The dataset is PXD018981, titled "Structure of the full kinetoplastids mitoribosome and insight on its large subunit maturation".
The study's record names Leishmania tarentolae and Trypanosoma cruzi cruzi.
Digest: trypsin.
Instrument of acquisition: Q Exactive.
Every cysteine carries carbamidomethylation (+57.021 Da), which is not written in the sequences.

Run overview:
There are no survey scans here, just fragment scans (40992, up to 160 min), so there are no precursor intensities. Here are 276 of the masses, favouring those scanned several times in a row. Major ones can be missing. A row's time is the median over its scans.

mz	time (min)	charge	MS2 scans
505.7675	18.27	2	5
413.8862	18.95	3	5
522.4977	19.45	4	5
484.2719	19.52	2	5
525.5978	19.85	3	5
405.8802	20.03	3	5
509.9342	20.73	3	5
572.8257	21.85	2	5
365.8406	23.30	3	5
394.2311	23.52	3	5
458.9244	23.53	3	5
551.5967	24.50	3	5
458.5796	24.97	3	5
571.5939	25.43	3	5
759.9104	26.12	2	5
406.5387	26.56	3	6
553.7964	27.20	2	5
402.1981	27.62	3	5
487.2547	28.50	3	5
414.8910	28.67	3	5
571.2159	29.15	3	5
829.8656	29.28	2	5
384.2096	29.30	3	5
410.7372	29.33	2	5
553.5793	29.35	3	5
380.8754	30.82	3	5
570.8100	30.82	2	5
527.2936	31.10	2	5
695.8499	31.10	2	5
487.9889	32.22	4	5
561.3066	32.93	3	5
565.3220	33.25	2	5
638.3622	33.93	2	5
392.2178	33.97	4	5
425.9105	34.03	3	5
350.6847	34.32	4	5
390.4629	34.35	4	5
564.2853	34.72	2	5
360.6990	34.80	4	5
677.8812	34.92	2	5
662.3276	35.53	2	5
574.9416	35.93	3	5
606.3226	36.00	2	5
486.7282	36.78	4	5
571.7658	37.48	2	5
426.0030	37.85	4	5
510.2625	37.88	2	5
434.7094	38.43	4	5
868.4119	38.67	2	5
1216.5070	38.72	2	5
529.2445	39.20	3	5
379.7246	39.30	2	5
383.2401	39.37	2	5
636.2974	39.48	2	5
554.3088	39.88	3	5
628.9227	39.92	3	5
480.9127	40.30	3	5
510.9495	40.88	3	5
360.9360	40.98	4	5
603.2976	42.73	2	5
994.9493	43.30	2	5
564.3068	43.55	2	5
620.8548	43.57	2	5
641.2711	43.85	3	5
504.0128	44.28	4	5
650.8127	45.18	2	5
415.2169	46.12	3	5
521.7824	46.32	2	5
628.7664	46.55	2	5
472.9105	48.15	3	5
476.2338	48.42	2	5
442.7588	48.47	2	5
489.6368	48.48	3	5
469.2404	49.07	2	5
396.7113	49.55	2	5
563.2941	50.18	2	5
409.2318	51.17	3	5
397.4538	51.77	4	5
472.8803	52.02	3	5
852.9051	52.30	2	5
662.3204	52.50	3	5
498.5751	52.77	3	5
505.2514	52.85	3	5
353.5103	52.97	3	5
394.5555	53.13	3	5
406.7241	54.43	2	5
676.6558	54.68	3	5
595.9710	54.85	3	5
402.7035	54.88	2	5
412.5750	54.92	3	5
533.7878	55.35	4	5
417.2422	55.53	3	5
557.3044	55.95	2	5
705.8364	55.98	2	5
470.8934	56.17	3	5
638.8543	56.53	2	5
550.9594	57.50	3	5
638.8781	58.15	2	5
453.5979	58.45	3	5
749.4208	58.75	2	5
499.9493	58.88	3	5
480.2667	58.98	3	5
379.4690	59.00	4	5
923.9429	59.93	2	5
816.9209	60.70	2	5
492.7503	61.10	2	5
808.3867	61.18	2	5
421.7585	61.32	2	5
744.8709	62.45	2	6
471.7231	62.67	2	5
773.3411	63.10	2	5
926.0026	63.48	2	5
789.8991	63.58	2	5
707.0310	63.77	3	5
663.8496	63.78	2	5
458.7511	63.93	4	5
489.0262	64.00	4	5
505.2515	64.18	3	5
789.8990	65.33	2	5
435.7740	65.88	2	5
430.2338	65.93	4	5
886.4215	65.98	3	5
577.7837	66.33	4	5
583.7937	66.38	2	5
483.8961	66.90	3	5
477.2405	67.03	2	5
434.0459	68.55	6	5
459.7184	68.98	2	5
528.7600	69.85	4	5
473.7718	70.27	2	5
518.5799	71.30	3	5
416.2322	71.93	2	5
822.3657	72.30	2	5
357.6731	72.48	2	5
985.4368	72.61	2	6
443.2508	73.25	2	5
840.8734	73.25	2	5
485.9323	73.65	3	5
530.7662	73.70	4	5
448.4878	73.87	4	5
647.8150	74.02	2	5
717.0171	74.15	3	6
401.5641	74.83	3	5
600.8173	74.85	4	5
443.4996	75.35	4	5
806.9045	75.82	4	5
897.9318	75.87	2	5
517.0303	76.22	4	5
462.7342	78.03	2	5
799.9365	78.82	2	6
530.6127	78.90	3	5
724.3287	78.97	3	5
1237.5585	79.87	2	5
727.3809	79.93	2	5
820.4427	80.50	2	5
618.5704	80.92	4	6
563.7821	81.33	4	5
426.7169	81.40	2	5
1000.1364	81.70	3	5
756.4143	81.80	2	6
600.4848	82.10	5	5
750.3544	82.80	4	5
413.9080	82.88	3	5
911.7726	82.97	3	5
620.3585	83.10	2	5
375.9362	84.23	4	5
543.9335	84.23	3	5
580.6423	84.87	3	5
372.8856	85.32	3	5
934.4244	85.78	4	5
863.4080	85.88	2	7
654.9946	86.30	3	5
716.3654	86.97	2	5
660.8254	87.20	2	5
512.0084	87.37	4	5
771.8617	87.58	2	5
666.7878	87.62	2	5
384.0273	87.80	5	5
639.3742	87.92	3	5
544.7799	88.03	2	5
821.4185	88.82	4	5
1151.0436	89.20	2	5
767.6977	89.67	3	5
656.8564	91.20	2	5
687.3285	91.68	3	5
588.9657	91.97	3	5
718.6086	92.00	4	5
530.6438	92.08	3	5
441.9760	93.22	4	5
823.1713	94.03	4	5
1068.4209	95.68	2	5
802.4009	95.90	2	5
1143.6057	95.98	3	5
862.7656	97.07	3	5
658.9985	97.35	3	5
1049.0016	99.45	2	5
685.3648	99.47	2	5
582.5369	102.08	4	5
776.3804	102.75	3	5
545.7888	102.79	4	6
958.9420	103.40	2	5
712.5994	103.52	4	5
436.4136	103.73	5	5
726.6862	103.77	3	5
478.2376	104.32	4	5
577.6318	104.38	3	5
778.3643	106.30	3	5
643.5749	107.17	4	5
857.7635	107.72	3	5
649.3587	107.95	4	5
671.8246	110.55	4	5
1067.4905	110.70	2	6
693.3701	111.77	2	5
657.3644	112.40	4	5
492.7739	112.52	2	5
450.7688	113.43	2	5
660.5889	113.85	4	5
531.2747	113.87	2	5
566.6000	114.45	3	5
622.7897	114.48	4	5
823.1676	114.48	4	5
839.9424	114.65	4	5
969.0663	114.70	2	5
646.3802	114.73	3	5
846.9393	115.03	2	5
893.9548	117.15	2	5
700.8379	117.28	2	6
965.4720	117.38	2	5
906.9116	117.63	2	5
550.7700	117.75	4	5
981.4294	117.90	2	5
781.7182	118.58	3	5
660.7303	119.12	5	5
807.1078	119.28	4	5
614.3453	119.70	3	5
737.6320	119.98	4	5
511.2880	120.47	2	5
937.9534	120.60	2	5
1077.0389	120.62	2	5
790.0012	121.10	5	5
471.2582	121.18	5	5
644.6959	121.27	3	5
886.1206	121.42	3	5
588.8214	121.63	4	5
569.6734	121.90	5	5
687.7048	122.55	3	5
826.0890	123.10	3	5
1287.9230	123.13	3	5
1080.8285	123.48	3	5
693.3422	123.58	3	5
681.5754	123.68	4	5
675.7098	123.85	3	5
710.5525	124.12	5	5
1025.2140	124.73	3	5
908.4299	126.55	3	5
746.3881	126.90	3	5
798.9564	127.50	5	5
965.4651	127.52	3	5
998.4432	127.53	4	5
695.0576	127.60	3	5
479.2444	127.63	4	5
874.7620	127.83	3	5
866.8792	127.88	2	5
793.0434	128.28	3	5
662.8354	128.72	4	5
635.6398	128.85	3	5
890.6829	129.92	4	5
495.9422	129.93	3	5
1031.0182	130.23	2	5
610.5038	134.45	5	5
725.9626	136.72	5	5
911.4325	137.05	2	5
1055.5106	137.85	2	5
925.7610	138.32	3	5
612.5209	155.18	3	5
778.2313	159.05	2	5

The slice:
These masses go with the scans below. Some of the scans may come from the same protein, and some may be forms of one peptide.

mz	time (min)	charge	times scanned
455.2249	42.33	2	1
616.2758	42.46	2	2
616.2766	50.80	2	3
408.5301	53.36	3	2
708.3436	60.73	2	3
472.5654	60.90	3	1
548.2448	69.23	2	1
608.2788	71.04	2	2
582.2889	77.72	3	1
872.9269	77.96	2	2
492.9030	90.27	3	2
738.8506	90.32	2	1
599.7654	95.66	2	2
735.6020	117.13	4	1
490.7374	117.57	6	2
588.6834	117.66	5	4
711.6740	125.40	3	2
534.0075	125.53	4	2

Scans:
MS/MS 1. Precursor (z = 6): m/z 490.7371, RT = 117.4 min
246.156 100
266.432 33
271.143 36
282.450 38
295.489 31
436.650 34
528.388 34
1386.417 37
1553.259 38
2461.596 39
Fragment assignments: 246.156 y2; 271.143 b3
Top hit: VGNEEKWAQAAMEYIHEKNHVNDAR - low
Protein: Uncharacterized protein (LtaPh_3315600, A0A640KQV2), if the peptide is right

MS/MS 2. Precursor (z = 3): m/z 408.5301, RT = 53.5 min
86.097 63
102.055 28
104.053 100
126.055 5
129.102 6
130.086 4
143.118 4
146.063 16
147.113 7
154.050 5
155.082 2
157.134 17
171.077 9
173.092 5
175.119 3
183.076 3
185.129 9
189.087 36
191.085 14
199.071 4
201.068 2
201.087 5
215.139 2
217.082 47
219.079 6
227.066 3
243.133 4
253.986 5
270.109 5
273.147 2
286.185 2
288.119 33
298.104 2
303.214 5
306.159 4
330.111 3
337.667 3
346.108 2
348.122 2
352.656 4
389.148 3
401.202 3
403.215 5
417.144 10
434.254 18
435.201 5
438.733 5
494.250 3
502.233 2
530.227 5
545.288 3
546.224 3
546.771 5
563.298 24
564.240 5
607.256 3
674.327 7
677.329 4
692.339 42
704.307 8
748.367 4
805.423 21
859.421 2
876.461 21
Fragment assignments: 147.113 y1; 303.214 y2; 434.254 y3; 563.298 y4; 692.339 y5; 805.423 y6; 403.215 y6^2; 876.461 y7; 438.733 y7^2; 546.771 y9^2; 219.079 b2; 348.122 b3; 129.102 y1-H2O; 130.086 y1-NH3; 286.185 y2-NH3; 545.288 y4-H2O; 273.147 y4-H2O^2; 674.327 y5-H2O; 337.667 y5-H2O^2; 494.250 y8-H2O^2; 201.068 b2-H2O; 330.111 b3-H2O; 191.085 a2; 157.134 internal AL-CO; 173.092 internal EA-CO; 183.076 internal EA-H2O; 185.129 internal AL; 189.087 internal SE-CO; 199.071 internal SE-H2O; 201.087 internal EA; 215.139 internal LE-CO; 217.082 internal SE; 243.133 internal LE; 270.109 internal SEA-H2O; 288.119 internal SEA; 401.202 internal SEAL; 86.097 imm. L/I; 102.055 imm. E; 104.053 imm. M
Top hit: MSEALEEMRK - high
Protein: Uncharacterized protein (LtaPh_3315600, A0A640KQV2)

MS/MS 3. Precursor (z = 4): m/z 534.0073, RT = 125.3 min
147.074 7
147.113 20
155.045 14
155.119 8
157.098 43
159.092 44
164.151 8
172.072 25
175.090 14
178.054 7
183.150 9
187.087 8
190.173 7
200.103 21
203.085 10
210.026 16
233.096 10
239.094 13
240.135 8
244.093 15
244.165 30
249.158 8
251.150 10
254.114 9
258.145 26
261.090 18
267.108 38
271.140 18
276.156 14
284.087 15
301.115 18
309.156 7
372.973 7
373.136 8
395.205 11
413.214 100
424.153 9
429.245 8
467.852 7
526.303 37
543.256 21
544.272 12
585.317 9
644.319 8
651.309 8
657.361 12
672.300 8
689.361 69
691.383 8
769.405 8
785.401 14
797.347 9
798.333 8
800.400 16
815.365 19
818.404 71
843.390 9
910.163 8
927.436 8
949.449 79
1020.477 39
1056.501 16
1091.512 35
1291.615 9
Fragment assignments: 147.113 y1; 276.156 y2; 413.214 y3; 526.303 y4; 689.361 y5; 818.404 y6; 949.449 y7; 1020.477 y8; 1091.512 y9; 157.098 b2; 271.140 b3; 843.390 b7; 258.145 y2-H2O; 395.205 y3-H2O; 800.400 y6-H2O; 254.114 b3-NH3; 172.072 internal GN; 175.090 internal AM-CO; 200.103 internal AQ; 203.085 internal AM; 233.096 internal ME-CO; 244.093 internal NE; 251.150 internal IH; 261.090 internal ME; 267.108 internal HE; 301.115 internal GNE; 373.136 internal NEE; 424.153 internal MEY; 543.256 internal EYIH; 159.092 imm. W
Top hit: VGNEEKWAQAAMEYIHEK - high
Protein: Uncharacterized protein (LtaPh_3315600, A0A640KQV2)

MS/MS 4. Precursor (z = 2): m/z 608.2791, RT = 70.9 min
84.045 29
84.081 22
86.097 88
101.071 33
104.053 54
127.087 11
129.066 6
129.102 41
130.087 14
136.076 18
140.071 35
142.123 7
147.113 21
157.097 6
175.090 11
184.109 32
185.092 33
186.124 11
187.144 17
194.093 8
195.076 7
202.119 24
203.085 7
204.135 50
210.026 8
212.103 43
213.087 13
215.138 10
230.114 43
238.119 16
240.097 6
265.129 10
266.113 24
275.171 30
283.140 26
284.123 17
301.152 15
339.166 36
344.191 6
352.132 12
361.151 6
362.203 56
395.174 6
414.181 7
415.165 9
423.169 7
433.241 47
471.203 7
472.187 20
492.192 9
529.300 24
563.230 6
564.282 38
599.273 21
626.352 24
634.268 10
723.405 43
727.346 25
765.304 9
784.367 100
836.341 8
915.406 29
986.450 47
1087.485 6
Fragment assignments: 147.113 y1; 204.135 y2; 275.171 y3; 362.203 y4; 433.241 y5; 564.282 y6; 727.346 y7; 784.367 y8; 915.406 y9; 986.450 y10; 1087.485 y11; 230.114 b2; 301.152 b3; 129.102 y1-H2O; 130.087 y1-NH3; 186.124 y2-H2O; 344.191 y4-H2O; 212.103 b2-H2O; 213.087 b2-NH3; 283.140 b3-H2O; 284.123 b3-NH3; 414.181 b4-H2O; 415.165 b4-NH3; 471.203 b5-H2O; 472.187 b5-NH3; 634.268 b6-H2O; 765.304 b7-H2O; 836.341 b8-H2O; 101.071 a1; 202.119 a2; 599.273 parent-H2O^2; 129.066 internal AG; 175.090 internal AM-CO; 203.085 internal AM; 352.132 internal MGY; 423.169 internal AMGY; 84.045 imm. Q-NH3; 84.081 imm. K-NH3; 104.053 imm. M; 136.076 imm. Y
Top hit: QTAMGYMASAGK - high
Protein: Uncharacterized protein (LtaPh_3315600, A0A640KQV2)

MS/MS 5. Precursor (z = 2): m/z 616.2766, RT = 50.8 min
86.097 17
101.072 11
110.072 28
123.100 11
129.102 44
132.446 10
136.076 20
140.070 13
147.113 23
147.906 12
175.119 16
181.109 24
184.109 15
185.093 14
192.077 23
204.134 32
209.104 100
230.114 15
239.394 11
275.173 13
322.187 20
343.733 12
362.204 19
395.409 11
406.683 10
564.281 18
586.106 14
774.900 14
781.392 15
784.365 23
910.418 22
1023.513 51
Against scan 4, this peptide measures about 16.00 Da heavier. Recurring here: scan 4's b2, y1, y2, y3, y4, y6 and y8.
Fragment assignments: 147.113 y1; 204.134 y2; 275.173 y3; 362.204 y4; 564.281 y6; 784.365 y8; 230.114 b2; 129.102 y1-H2O; 101.072 a1; 136.076 imm. Y
Top hit: QTAM[+15.9949]GYMASAGK - high
Protein: Uncharacterized protein (LtaPh_3315600, A0A640KQV2)

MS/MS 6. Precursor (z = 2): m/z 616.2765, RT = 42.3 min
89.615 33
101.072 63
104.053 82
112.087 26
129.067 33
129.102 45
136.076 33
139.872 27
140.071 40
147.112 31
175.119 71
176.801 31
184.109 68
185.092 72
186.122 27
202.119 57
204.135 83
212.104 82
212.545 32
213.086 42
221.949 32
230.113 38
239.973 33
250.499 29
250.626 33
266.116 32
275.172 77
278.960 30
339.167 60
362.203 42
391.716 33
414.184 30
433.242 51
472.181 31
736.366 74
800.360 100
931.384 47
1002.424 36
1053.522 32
The same precursor as scan 5, but 9 min earlier. A modification may sit on another residue here, which would move the fragments between the two sites. Shared peaks include that scan's b2, y1, y2, y3 and y4.
Fragment assignments: 147.112 y1; 204.135 y2; 275.172 y3; 362.203 y4; 433.242 y5; 800.360 y8; 931.384 y9; 1002.424 y10; 230.113 b2; 129.102 y1-H2O; 186.122 y2-H2O; 736.366 y8-CH4SO; 212.104 b2-H2O; 213.086 b2-NH3; 414.184 b4-H2O; 472.181 b5-NH3; 101.072 a1; 202.119 a2; 129.067 internal AG; 104.053 imm. M; 136.076 imm. Y
Top hit: QTAMGYM[+15.9949]ASAGK - high
Protein: Uncharacterized protein (LtaPh_3315600, A0A640KQV2)

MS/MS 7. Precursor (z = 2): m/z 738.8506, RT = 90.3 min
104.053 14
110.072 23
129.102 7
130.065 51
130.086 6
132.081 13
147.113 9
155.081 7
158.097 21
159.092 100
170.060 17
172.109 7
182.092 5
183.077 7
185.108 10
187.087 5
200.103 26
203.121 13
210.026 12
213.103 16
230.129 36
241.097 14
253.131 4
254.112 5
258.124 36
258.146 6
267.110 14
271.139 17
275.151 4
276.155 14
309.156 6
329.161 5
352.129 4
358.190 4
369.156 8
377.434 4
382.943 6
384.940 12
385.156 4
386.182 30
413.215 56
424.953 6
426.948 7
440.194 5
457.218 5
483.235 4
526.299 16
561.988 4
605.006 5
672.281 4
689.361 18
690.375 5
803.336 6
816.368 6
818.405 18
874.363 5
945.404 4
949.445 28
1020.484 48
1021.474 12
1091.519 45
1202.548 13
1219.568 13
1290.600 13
Fragment assignments: 147.113 y1; 276.155 y2; 413.215 y3; 526.299 y4; 689.361 y5; 818.405 y6; 949.445 y7; 1020.484 y8; 1091.519 y9; 1219.568 y10; 258.124 b2; 386.182 b3; 457.218 b4; 129.102 y1-H2O; 130.086 y1-NH3; 258.146 y2-H2O; 1202.548 y10-NH3; 369.156 b3-NH3; 440.194 b4-NH3; 230.129 a2; 358.190 a3; 172.109 internal AQ-CO; 200.103 internal AQ; 267.110 internal HE; 271.139 internal AQA; 104.053 imm. M; 110.072 imm. H; 159.092 imm. W
Top hit: WAQAAMEYIHEK - low; WAQAAMEYLHEK - low
I/L variants: identical fragment masses.
Protein: Uncharacterized protein (LtaPh_3315600, A0A640KQV2)

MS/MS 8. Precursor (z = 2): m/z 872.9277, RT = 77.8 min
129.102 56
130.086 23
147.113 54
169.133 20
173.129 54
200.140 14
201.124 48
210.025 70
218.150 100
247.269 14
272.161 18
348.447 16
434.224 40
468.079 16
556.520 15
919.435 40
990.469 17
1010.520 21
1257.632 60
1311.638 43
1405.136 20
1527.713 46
Fragment assignments: 147.113 y1; 218.150 y2; 434.224 y4; 1010.520 y9; 201.124 b2; 272.161 b3; 1311.638 b12; 1527.713 b14; 129.102 y1-H2O; 130.086 y1-NH3; 200.140 y2-H2O; 173.129 a2
Top hit: SIANAYDRYSAVSEAK - fairly high
Protein: Uncharacterized protein (LtaPh_3315600, A0A640KQV2)

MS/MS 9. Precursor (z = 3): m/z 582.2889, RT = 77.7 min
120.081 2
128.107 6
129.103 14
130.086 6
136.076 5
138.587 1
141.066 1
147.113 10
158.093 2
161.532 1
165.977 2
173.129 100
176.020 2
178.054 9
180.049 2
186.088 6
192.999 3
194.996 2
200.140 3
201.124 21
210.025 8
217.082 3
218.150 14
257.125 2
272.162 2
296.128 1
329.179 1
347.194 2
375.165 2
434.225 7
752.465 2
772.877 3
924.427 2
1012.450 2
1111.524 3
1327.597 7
The same neutral mass as scan 8, in a different charge state and at about the same time. Shared peaks include scan 8's b2, b3, y1, y2 and y4.
Fragment assignments: 147.113 y1; 218.150 y2; 347.194 y3; 434.225 y4; 772.877 y14^2; 201.124 b2; 272.162 b3; 129.103 y1-H2O; 130.086 y1-NH3; 200.140 y2-H2O; 329.179 y3-H2O; 173.129 a2; 158.093 internal AN-CO; 186.088 internal AN; 217.082 internal SE; 257.125 internal ANA; 136.076 imm. Y
Top hit: SIANAYDRYSAVSEAK - fairly high
Protein: Uncharacterized protein (LtaPh_3315600, A0A640KQV2)

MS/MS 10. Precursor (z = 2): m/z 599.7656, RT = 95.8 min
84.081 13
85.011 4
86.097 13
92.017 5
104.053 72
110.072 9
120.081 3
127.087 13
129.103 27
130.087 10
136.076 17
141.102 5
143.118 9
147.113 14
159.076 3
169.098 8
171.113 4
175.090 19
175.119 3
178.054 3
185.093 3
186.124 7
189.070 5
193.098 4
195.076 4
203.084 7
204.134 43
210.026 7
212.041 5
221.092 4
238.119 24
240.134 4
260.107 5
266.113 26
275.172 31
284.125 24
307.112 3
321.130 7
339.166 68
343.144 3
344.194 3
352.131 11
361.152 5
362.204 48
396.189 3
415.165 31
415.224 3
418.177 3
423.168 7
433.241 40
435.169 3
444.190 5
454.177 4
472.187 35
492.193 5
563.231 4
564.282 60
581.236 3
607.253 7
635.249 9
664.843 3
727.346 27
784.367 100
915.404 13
Relative to scan 4, this peptide measures about 17.03 Da lighter. The peaks in common include that scan's y2, y3, y4, y5, y6, y7, y8 and y9. Shifted by that mass: scan 4's b3 to 284.125.
Fragment assignments: 147.113 y1; 204.134 y2; 275.172 y3; 362.204 y4; 433.241 y5; 564.282 y6; 727.346 y7; 784.367 y8; 915.404 y9; 284.125 b3; 415.165 b4; 472.187 b5; 635.249 b6; 129.103 y1-H2O; 130.087 y1-NH3; 186.124 y2-H2O; 344.194 y4-H2O; 195.076 b2-H2O; 266.113 b3-H2O; 454.177 b5-H2O; 185.093 a2; 444.190 a5; 607.253 a6; 159.076 internal AS; 175.090 internal AM-CO; 189.070 internal MG; 193.098 internal GY-CO; 203.084 internal AM; 221.092 internal GY; 260.107 internal AMG; 352.131 internal MGY; 361.152 internal TAMG; 423.168 internal AMGY; 84.081 imm. K-NH3; 104.053 imm. M; 136.076 imm. Y
Top hit: [-17.0265]-QTAMGYMASAGK - high
Protein: Uncharacterized protein (LtaPh_3315600, A0A640KQV2)

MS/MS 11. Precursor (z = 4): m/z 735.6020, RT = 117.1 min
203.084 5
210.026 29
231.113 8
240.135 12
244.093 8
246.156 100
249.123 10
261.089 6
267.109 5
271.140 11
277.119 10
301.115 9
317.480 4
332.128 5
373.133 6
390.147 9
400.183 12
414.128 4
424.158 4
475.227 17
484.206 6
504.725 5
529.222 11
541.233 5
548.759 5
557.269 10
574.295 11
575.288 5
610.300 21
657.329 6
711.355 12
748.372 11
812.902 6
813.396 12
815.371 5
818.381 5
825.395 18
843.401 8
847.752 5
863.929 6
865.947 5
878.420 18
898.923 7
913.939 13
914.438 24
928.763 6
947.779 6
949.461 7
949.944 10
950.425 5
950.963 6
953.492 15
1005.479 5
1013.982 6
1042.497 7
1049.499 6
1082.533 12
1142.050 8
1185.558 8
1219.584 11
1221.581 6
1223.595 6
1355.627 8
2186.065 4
Compared with scan 3, the neutral mass is about 806.38 Da heavier. The peaks in common include that scan's b3 and b7. Moved by the same mass: that scan's y1 to 953.492 (y8 here), y2 to 1082.533 (y9 here), y3 to 1219.584 (y10 here).
Fragment assignments: 246.156 y2; 475.227 y4; 574.295 y5; 711.355 y6; 825.395 y7; 953.492 y8; 1082.533 y9; 1219.584 y10; 610.300 y10^2; 748.372 y12^2; 812.902 y13^2; 878.420 y14^2; 913.939 y15^2; 949.461 y16^2; 1142.050 y19^2; 271.140 b3; 400.183 b4; 529.222 b5; 657.329 b6; 843.401 b7; 914.438 b8; 1042.497 b9; 557.269 b10^2; 548.759 b10-NH3^2; 1049.499 b18-NH3^2; 203.084 internal AM; 244.093 internal NE; 261.089 internal ME; 267.109 internal HE; 301.115 internal GNE; 332.128 internal AME; 373.133 internal NEE
Top hit: VGNEEKWAQAAMEYIHEKNHVNDAR - high
Protein: Uncharacterized protein (LtaPh_3315600, A0A640KQV2)

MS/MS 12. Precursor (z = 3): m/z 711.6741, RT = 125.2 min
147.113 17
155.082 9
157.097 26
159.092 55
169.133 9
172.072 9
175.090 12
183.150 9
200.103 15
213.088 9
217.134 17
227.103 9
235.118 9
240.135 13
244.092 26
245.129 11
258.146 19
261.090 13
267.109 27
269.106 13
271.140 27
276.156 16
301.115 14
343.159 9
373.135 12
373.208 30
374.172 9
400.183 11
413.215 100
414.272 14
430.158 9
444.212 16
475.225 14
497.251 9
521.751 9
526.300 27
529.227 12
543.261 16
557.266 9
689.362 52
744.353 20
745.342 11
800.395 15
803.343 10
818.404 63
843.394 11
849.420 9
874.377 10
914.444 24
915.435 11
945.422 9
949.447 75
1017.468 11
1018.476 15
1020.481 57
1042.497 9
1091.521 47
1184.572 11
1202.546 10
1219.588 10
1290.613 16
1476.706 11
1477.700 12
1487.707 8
Same neutral mass as scan 3, at another charge and at about the same time. Recurring here: that scan's y2, y3, y4, y5, y6, y7, y8 and y9.
Fragment assignments: 147.113 y1; 276.156 y2; 413.215 y3; 526.300 y4; 689.362 y5; 818.404 y6; 949.447 y7; 475.225 y7^2; 1020.481 y8; 1091.521 y9; 1219.588 y10; 1290.613 y11; 1476.706 y12; 1017.468 y17^2; 157.097 b2; 271.140 b3; 400.183 b4; 529.227 b5; 843.394 b7; 914.444 b8; 1042.497 b9; 521.751 b9^2; 557.266 b10^2; 1184.572 b11; 258.146 y2-H2O; 800.395 y6-H2O; 1202.546 y10-NH3; 172.072 internal GN; 200.103 internal AQ; 244.092 internal NE; 261.090 internal ME; 267.109 internal HE; 301.115 internal GNE; 373.135 internal NEE; 430.158 internal GNEE; 159.092 imm. W; 1477.700 y12 iso1
Top hit: VGNEEKWAQAAMEYIHEK - high
Protein: Uncharacterized protein (LtaPh_3315600, A0A640KQV2)

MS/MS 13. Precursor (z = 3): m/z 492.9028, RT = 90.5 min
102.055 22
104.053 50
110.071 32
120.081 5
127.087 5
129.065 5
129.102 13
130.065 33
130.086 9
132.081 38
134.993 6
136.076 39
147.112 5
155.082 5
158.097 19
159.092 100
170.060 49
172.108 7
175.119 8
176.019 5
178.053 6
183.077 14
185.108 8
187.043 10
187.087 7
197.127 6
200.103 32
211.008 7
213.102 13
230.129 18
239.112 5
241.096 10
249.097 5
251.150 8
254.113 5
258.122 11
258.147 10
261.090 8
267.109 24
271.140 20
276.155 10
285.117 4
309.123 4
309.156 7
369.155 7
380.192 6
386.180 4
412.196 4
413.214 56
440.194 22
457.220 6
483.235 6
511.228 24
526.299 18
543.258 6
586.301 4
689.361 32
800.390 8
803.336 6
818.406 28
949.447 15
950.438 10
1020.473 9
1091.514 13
Fragment assignments: 147.112 y1; 276.155 y2; 413.214 y3; 526.299 y4; 689.361 y5; 818.406 y6; 949.447 y7; 1020.473 y8; 1091.514 y9; 258.122 b2; 386.180 b3; 457.220 b4; 129.102 y1-H2O; 130.086 y1-NH3; 258.147 y2-H2O; 800.390 y6-H2O; 369.155 b3-NH3; 440.194 b4-NH3; 511.228 b5-NH3; 230.129 a2; 172.108 internal AQ-CO; 200.103 internal AQ; 239.112 internal HE-CO; 249.097 internal HE-H2O; 251.150 internal IH; 261.090 internal ME; 267.109 internal HE; 271.140 internal AQA; 380.192 internal IHE; 543.258 internal EYIH; 102.055 imm. E; 104.053 imm. M; 110.071 imm. H; 136.076 imm. Y; 159.092 imm. W
Top hit: WAQAAMEYIHEK - low; WAQAAMEYLHEK - low
I/L variants: identical fragment masses.
Protein: Uncharacterized protein (LtaPh_3315600, A0A640KQV2)

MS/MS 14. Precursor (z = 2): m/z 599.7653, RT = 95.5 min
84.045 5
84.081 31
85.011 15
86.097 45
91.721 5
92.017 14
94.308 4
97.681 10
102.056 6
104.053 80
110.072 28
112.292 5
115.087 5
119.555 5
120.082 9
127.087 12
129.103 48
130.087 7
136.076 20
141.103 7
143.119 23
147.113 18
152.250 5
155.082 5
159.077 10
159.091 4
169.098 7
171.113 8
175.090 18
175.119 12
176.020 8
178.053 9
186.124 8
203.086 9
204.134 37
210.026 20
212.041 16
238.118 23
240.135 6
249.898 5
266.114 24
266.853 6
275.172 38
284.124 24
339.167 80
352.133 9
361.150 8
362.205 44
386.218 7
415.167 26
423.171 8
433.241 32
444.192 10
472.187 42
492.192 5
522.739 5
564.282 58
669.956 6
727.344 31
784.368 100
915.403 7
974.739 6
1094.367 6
The same precursor as scan 10 and at about the same time. Recurring here: that scan's y2, y3, y4, y5, y6, y7, y8 and y9.
Fragment assignments: 147.113 y1; 204.134 y2; 275.172 y3; 362.205 y4; 433.241 y5; 564.282 y6; 727.344 y7; 784.368 y8; 915.403 y9; 284.124 b3; 415.167 b4; 472.187 b5; 129.103 y1-H2O; 130.087 y1-NH3; 186.124 y2-H2O; 266.114 b3-H2O; 84.045 a1; 444.192 a5; 159.077 internal AS; 175.090 internal AM-CO; 203.086 internal AM; 352.133 internal MGY; 423.171 internal AMGY; 84.081 imm. K-NH3; 104.053 imm. M; 136.076 imm. Y
Top hit: [-17.0265]-QTAMGYMASAGK - high
Protein: Uncharacterized protein (LtaPh_3315600, A0A640KQV2)

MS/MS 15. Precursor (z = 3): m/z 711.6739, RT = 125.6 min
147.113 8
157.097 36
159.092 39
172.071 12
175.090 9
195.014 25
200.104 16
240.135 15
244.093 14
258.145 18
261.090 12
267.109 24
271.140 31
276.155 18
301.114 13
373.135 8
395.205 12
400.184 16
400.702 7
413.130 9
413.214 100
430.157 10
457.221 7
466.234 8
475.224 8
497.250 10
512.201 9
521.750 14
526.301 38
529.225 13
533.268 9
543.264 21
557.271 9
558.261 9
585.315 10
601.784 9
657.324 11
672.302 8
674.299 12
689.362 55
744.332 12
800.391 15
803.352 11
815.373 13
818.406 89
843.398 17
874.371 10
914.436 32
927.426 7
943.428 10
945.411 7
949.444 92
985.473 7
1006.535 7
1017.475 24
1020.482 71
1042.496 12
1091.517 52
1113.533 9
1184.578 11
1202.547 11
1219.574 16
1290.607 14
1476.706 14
The same neutral mass as scan 3, in a different charge state and at about the same time. The peaks in common include that scan's y2, y3, y4, y5, y6, y7, y8 and y9.
Fragment assignments: 147.113 y1; 276.155 y2; 413.214 y3; 526.301 y4; 689.362 y5; 818.406 y6; 949.444 y7; 475.224 y7^2; 1020.482 y8; 1091.517 y9; 1219.574 y10; 1290.607 y11; 1476.706 y12; 1017.475 y17^2; 157.097 b2; 271.140 b3; 400.184 b4; 529.225 b5; 657.324 b6; 843.398 b7; 914.436 b8; 1042.496 b9; 521.750 b9^2; 1113.533 b10; 557.271 b10^2; 1184.578 b11; 258.145 y2-H2O; 395.205 y3-H2O; 800.391 y6-H2O; 400.702 y6-H2O^2; 1202.547 y10-NH3; 601.784 y10-NH3^2; 512.201 b5-NH3; 172.071 internal GN; 200.104 internal AQ; 244.093 internal NE; 261.090 internal ME; 267.109 internal HE; 301.114 internal GNE; 373.135 internal NEE; 430.157 internal GNEE; 457.221 internal WAQA; 159.092 imm. W
Top hit: VGNEEKWAQAAMEYIHEK - high
Protein: Uncharacterized protein (LtaPh_3315600, A0A640KQV2)

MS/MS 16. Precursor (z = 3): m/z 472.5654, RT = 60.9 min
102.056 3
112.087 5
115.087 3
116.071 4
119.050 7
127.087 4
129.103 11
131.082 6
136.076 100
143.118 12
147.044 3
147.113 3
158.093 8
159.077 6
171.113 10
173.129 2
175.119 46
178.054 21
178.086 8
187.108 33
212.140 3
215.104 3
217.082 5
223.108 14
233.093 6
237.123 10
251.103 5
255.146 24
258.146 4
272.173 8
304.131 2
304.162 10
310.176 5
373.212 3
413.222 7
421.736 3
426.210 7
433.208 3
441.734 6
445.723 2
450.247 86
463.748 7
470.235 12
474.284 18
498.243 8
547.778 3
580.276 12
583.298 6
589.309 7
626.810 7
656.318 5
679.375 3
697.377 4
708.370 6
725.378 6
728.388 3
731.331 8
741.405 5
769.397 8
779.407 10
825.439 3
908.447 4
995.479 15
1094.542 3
Fragment assignments: 175.119 y1; 304.162 y2; 433.208 y3; 580.276 y4; 708.370 y5; 779.407 y6; 908.447 y7; 995.479 y8; 498.243 y8^2; 1094.542 y9; 547.778 y9^2; 583.298 y10^2; 626.810 y11^2; 251.103 b2; 158.093 y1-NH3; 445.723 y7-H2O^2; 233.093 b2-H2O; 304.131 b3-H2O; 223.108 a2; 131.082 internal SA-CO; 143.118 internal AV-CO; 159.077 internal SA; 171.113 internal AV; 187.108 internal VS; 217.082 internal SE; 258.146 internal SAV; 102.056 imm. E; 112.087 imm. R-NH3; 136.076 imm. Y
Top hit: YSAVSEAKFEER - high
Protein: Uncharacterized protein (LtaPh_3315600, A0A640KQV2)

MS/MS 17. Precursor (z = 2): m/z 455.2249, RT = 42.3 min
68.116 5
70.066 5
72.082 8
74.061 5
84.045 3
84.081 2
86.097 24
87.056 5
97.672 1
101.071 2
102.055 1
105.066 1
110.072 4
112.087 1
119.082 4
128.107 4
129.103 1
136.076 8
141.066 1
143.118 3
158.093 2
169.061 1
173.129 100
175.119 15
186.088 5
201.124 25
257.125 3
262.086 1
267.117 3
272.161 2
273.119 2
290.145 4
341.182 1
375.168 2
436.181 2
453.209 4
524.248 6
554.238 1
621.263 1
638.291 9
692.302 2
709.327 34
Relative to scan 8, this peptide measures about 835.41 Da lighter. The peaks in common include that scan's b2 and b3. Moved by the same mass: that scan's y9 to 175.119 (y1 here).
Fragment assignments: 175.119 y1; 290.145 y2; 453.209 y3; 524.248 y4; 638.291 y5; 709.327 y6; 201.124 b2; 272.161 b3; 158.093 y1-NH3; 273.119 y2-NH3; 436.181 y3-NH3; 621.263 y5-NH3; 692.302 y6-NH3; 173.129 a2; 186.088 internal AN; 257.125 internal ANA; 86.097 imm. L/I; 87.056 imm. N; 112.087 imm. R-NH3; 136.076 imm. Y
Top hit: SIANAYDR - high
Protein: Uncharacterized protein (LtaPh_3315600, A0A640KQV2)

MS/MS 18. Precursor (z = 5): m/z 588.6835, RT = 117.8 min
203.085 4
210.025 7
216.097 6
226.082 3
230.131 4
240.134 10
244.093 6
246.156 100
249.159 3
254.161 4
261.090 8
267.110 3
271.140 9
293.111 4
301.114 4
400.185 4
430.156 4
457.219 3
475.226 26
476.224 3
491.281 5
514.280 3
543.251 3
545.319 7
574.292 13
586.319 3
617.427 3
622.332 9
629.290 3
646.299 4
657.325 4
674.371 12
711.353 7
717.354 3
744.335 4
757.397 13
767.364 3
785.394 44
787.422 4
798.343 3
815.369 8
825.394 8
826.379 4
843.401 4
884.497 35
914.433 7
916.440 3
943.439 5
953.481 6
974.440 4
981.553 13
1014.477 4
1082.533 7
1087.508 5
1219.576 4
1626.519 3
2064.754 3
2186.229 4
The same neutral mass as scan 11, in a different charge state. Shared peaks include scan 11's y2, y4, y5, y6, y7, y8, y9 and y10.
Fragment assignments: 246.156 y2; 475.226 y4; 574.292 y5; 711.353 y6; 825.394 y7; 953.481 y8; 1082.533 y9; 1219.576 y10; 271.140 b3; 400.185 b4; 657.325 b6; 843.401 b7; 914.433 b8; 457.219 y4-H2O; 826.379 b7-NH3; 203.085 internal AM; 216.097 internal NE-CO; 226.082 internal NE-H2O; 244.093 internal NE; 261.090 internal ME; 267.110 internal HE; 293.111 internal EY; 301.114 internal GNE; 430.156 internal GNEE; 514.280 internal KWAQ
Top hit: VGNEEKWAQAAMEYIHEKNHVNDAR - high
Protein: Uncharacterized protein (LtaPh_3315600, A0A640KQV2)

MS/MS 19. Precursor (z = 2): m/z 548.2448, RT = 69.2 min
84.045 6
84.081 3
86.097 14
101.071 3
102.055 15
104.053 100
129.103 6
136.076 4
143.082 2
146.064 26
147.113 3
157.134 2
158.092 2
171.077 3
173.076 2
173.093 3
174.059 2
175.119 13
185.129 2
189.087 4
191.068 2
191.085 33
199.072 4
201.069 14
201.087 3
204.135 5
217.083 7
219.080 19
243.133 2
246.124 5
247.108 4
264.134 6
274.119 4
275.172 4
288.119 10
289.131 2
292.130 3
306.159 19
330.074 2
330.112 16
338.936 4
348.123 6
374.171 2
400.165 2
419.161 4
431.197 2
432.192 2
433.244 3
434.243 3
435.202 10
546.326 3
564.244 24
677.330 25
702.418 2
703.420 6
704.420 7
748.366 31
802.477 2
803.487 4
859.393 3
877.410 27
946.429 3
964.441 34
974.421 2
Relative to scan 2, the neutral mass is about 128.09 Da lighter. Recurring here: that scan's b2 and b3. Moved by the same mass: that scan's y2 to 175.119 (y1 here), y3 to 306.159 (y2 here), y4 to 435.202 (y3 here), y5 to 564.244 (y4 here), y6 to 677.330 (y5 here).
Fragment assignments: 175.119 y1; 306.159 y2; 435.202 y3; 564.244 y4; 677.330 y5; 748.366 y6; 877.410 y7; 964.441 y8; 219.080 b2; 348.123 b3; 419.161 b4; 158.092 y1-NH3; 289.131 y2-NH3; 859.393 y7-H2O; 946.429 y8-H2O; 201.069 b2-H2O; 330.112 b3-H2O; 191.085 a2; 157.134 internal AL-CO; 173.093 internal EA-CO; 185.129 internal AL; 189.087 internal SE-CO; 199.072 internal SE-H2O; 201.087 internal EA; 217.083 internal SE; 243.133 internal LE; 288.119 internal SEA; 84.045 imm. E-H2O; 86.097 imm. L/I; 102.055 imm. E; 104.053 imm. M
Top hit: MSEALEEMR - high
Protein: Uncharacterized protein (LtaPh_3315600, A0A640KQV2)
Probable co-eluting peptide: QYVGVLGTAGK (2+, m/z 546.81): 147.113 y1; 204.135 y2; 275.172 y3; 292.130 b2; 433.244 y5; 546.326 y6; 702.418 y8

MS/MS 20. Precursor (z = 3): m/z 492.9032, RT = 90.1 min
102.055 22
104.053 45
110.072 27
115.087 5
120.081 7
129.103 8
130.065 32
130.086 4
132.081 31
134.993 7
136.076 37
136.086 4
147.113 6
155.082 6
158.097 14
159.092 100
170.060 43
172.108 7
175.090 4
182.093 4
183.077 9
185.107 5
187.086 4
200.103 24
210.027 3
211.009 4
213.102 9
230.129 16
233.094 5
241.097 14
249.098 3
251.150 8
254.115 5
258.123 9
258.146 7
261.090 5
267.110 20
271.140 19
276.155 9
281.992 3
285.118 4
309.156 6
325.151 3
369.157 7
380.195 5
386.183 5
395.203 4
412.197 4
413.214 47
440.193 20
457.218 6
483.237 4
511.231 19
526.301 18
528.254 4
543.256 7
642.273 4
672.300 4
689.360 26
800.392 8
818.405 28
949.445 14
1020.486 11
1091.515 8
Fragment assignments: 147.113 y1; 276.155 y2; 413.214 y3; 526.301 y4; 689.360 y5; 818.405 y6; 949.445 y7; 1020.486 y8; 1091.515 y9; 258.123 b2; 386.183 b3; 457.218 b4; 528.254 b5; 129.103 y1-H2O; 130.086 y1-NH3; 258.146 y2-H2O; 395.203 y3-H2O; 800.392 y6-H2O; 369.157 b3-NH3; 440.193 b4-NH3; 511.231 b5-NH3; 642.273 b6-NH3; 230.129 a2; 172.108 internal AQ-CO; 200.103 internal AQ; 233.094 internal ME-CO; 249.098 internal HE-H2O; 251.150 internal IH; 261.090 internal ME; 267.110 internal HE; 271.140 internal AQA; 380.195 internal IHE; 543.256 internal EYIH; 102.055 imm. E; 104.053 imm. M; 110.072 imm. H; 136.076 imm. Y; 159.092 imm. W
Top hit: WAQAAMEYIHEK - low; WAQAAMEYLHEK - low
I/L variants: identical fragment masses.
Protein: Uncharacterized protein (LtaPh_3315600, A0A640KQV2)

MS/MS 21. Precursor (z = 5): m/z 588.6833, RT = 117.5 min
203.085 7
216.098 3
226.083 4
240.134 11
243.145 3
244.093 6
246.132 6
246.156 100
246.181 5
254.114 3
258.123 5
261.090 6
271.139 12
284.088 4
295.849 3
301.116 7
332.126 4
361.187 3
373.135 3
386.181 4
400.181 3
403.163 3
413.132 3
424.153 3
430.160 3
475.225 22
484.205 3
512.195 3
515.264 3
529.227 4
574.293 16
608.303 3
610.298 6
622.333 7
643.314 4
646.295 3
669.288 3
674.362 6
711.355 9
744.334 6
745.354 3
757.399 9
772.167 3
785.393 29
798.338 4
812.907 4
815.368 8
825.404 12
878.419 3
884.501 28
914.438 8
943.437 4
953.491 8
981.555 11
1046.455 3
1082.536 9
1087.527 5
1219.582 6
The same precursor as scan 18 and at about the same time. The peaks in common include scan 18's y2, y4, y5, y6, y7, y8, y9 and y10.
Fragment assignments: 246.156 y2; 361.187 y3; 475.225 y4; 574.293 y5; 711.355 y6; 825.404 y7; 953.491 y8; 1082.536 y9; 1219.582 y10; 610.298 y10^2; 812.907 y13^2; 878.419 y14^2; 271.139 b3; 400.181 b4; 529.227 b5; 914.438 b8; 254.114 b3-NH3; 512.195 b5-NH3; 243.145 a3; 203.085 internal AM; 216.098 internal NE-CO; 226.083 internal NE-H2O; 244.093 internal NE; 258.123 internal WA; 261.090 internal ME; 301.116 internal GNE; 332.126 internal AME; 373.135 internal NEE; 386.181 internal WAQ; 403.163 internal AAME; 424.153 internal MEY; 430.160 internal GNEE; 515.264 internal EKWA
Top hit: VGNEEKWAQAAMEYIHEKNHVNDAR - high
Protein: Uncharacterized protein (LtaPh_3315600, A0A640KQV2)

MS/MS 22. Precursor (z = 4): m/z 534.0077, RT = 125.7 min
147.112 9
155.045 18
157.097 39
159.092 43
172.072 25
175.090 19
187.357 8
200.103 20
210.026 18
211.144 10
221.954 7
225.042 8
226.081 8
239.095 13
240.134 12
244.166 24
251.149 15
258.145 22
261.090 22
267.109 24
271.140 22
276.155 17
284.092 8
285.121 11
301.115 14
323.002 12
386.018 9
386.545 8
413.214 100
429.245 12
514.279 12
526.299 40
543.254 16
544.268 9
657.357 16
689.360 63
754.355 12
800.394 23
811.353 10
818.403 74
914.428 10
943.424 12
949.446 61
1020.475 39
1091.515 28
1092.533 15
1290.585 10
The same neutral mass as scan 12, at another charge. The peaks in common include scan 12's y2, y3, y4, y5, y6, y7, y8 and y9.
Fragment assignments: 147.112 y1; 276.155 y2; 413.214 y3; 526.299 y4; 689.360 y5; 818.403 y6; 949.446 y7; 1020.475 y8; 1091.515 y9; 157.097 b2; 271.140 b3; 914.428 b8; 258.145 y2-H2O; 800.394 y6-H2O; 172.072 internal GN; 200.103 internal AQ; 251.149 internal IH; 261.090 internal ME; 267.109 internal HE; 301.115 internal GNE; 514.279 internal KWAQ; 543.254 internal EYIH; 159.092 imm. W
Top hit: VGNEEKWAQAAMEYIHEK - high
Protein: Uncharacterized protein (LtaPh_3315600, A0A640KQV2)

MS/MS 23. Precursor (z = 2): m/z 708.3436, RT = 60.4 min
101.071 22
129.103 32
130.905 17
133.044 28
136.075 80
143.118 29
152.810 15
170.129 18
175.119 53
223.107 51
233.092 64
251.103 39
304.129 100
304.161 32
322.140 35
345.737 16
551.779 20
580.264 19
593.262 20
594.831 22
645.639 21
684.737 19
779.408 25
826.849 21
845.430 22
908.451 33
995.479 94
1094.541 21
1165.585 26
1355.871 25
Same neutral mass as scan 16, at another charge. Shared peaks include scan 16's b2, y1, y2, y4, y6, y7, y8 and y9.
Fragment assignments: 175.119 y1; 304.161 y2; 580.264 y4; 779.408 y6; 908.451 y7; 995.479 y8; 1094.541 y9; 1165.585 y10; 251.103 b2; 322.140 b3; 233.092 b2-H2O; 304.129 b3-H2O; 223.107 a2; 136.075 imm. Y
Top hit: YSAVSEAKFEER - high
Protein: Uncharacterized protein (LtaPh_3315600, A0A640KQV2)

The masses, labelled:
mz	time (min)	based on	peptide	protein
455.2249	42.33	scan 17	SIANAYDR	Uncharacterized protein (A0A640KQV2)
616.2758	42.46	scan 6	QTAMGYM[+15.9949]ASAGK	Uncharacterized protein (A0A640KQV2)
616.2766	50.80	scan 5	QTAM[+15.9949]GYMASAGK	Uncharacterized protein (A0A640KQV2)
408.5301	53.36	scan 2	MSEALEEMRK	Uncharacterized protein (A0A640KQV2)
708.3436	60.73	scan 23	YSAVSEAKFEER	Uncharacterized protein (A0A640KQV2)
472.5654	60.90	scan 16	YSAVSEAKFEER	Uncharacterized protein (A0A640KQV2)
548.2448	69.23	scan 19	MSEALEEMR	Uncharacterized protein (A0A640KQV2)
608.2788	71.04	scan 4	QTAMGYMASAGK	Uncharacterized protein (A0A640KQV2)
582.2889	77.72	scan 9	SIANAYDRYSAVSEAK	Uncharacterized protein (A0A640KQV2)
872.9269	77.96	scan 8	SIANAYDRYSAVSEAK	Uncharacterized protein (A0A640KQV2)
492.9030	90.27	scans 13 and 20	WAQAAMEYIHEK (I or L uncertain)	Uncharacterized protein (A0A640KQV2)
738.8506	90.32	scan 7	WAQAAMEYIHEK (I or L uncertain)	Uncharacterized protein (A0A640KQV2)
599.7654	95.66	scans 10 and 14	[-17.0265]-QTAMGYMASAGK	Uncharacterized protein (A0A640KQV2)
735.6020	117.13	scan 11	VGNEEKWAQAAMEYIHEKNHVNDAR	Uncharacterized protein (A0A640KQV2)
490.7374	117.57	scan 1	VGNEEKWAQAAMEYIHEKNHVNDAR (uncertain)	Uncharacterized protein (A0A640KQV2), if the peptide is right
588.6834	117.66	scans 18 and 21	VGNEEKWAQAAMEYIHEKNHVNDAR	Uncharacterized protein (A0A640KQV2)
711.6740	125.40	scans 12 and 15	VGNEEKWAQAAMEYIHEK	Uncharacterized protein (A0A640KQV2)
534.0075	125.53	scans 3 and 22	VGNEEKWAQAAMEYIHEK	Uncharacterized protein (A0A640KQV2)

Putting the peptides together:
- Scans 2, 3, 4, 5, 6, 7, 8, 9, 10, 11, 12, 13, 14, 15, 16, 17, 18, 19, 20, 21, 22 and 23: 9 peptides of Uncharacterized protein (LtaPh_3315600, A0A640KQV2). These scans cover residues 23-59, 70-89 and 97-106 of its 293 residues. Scan 1 may belong here too.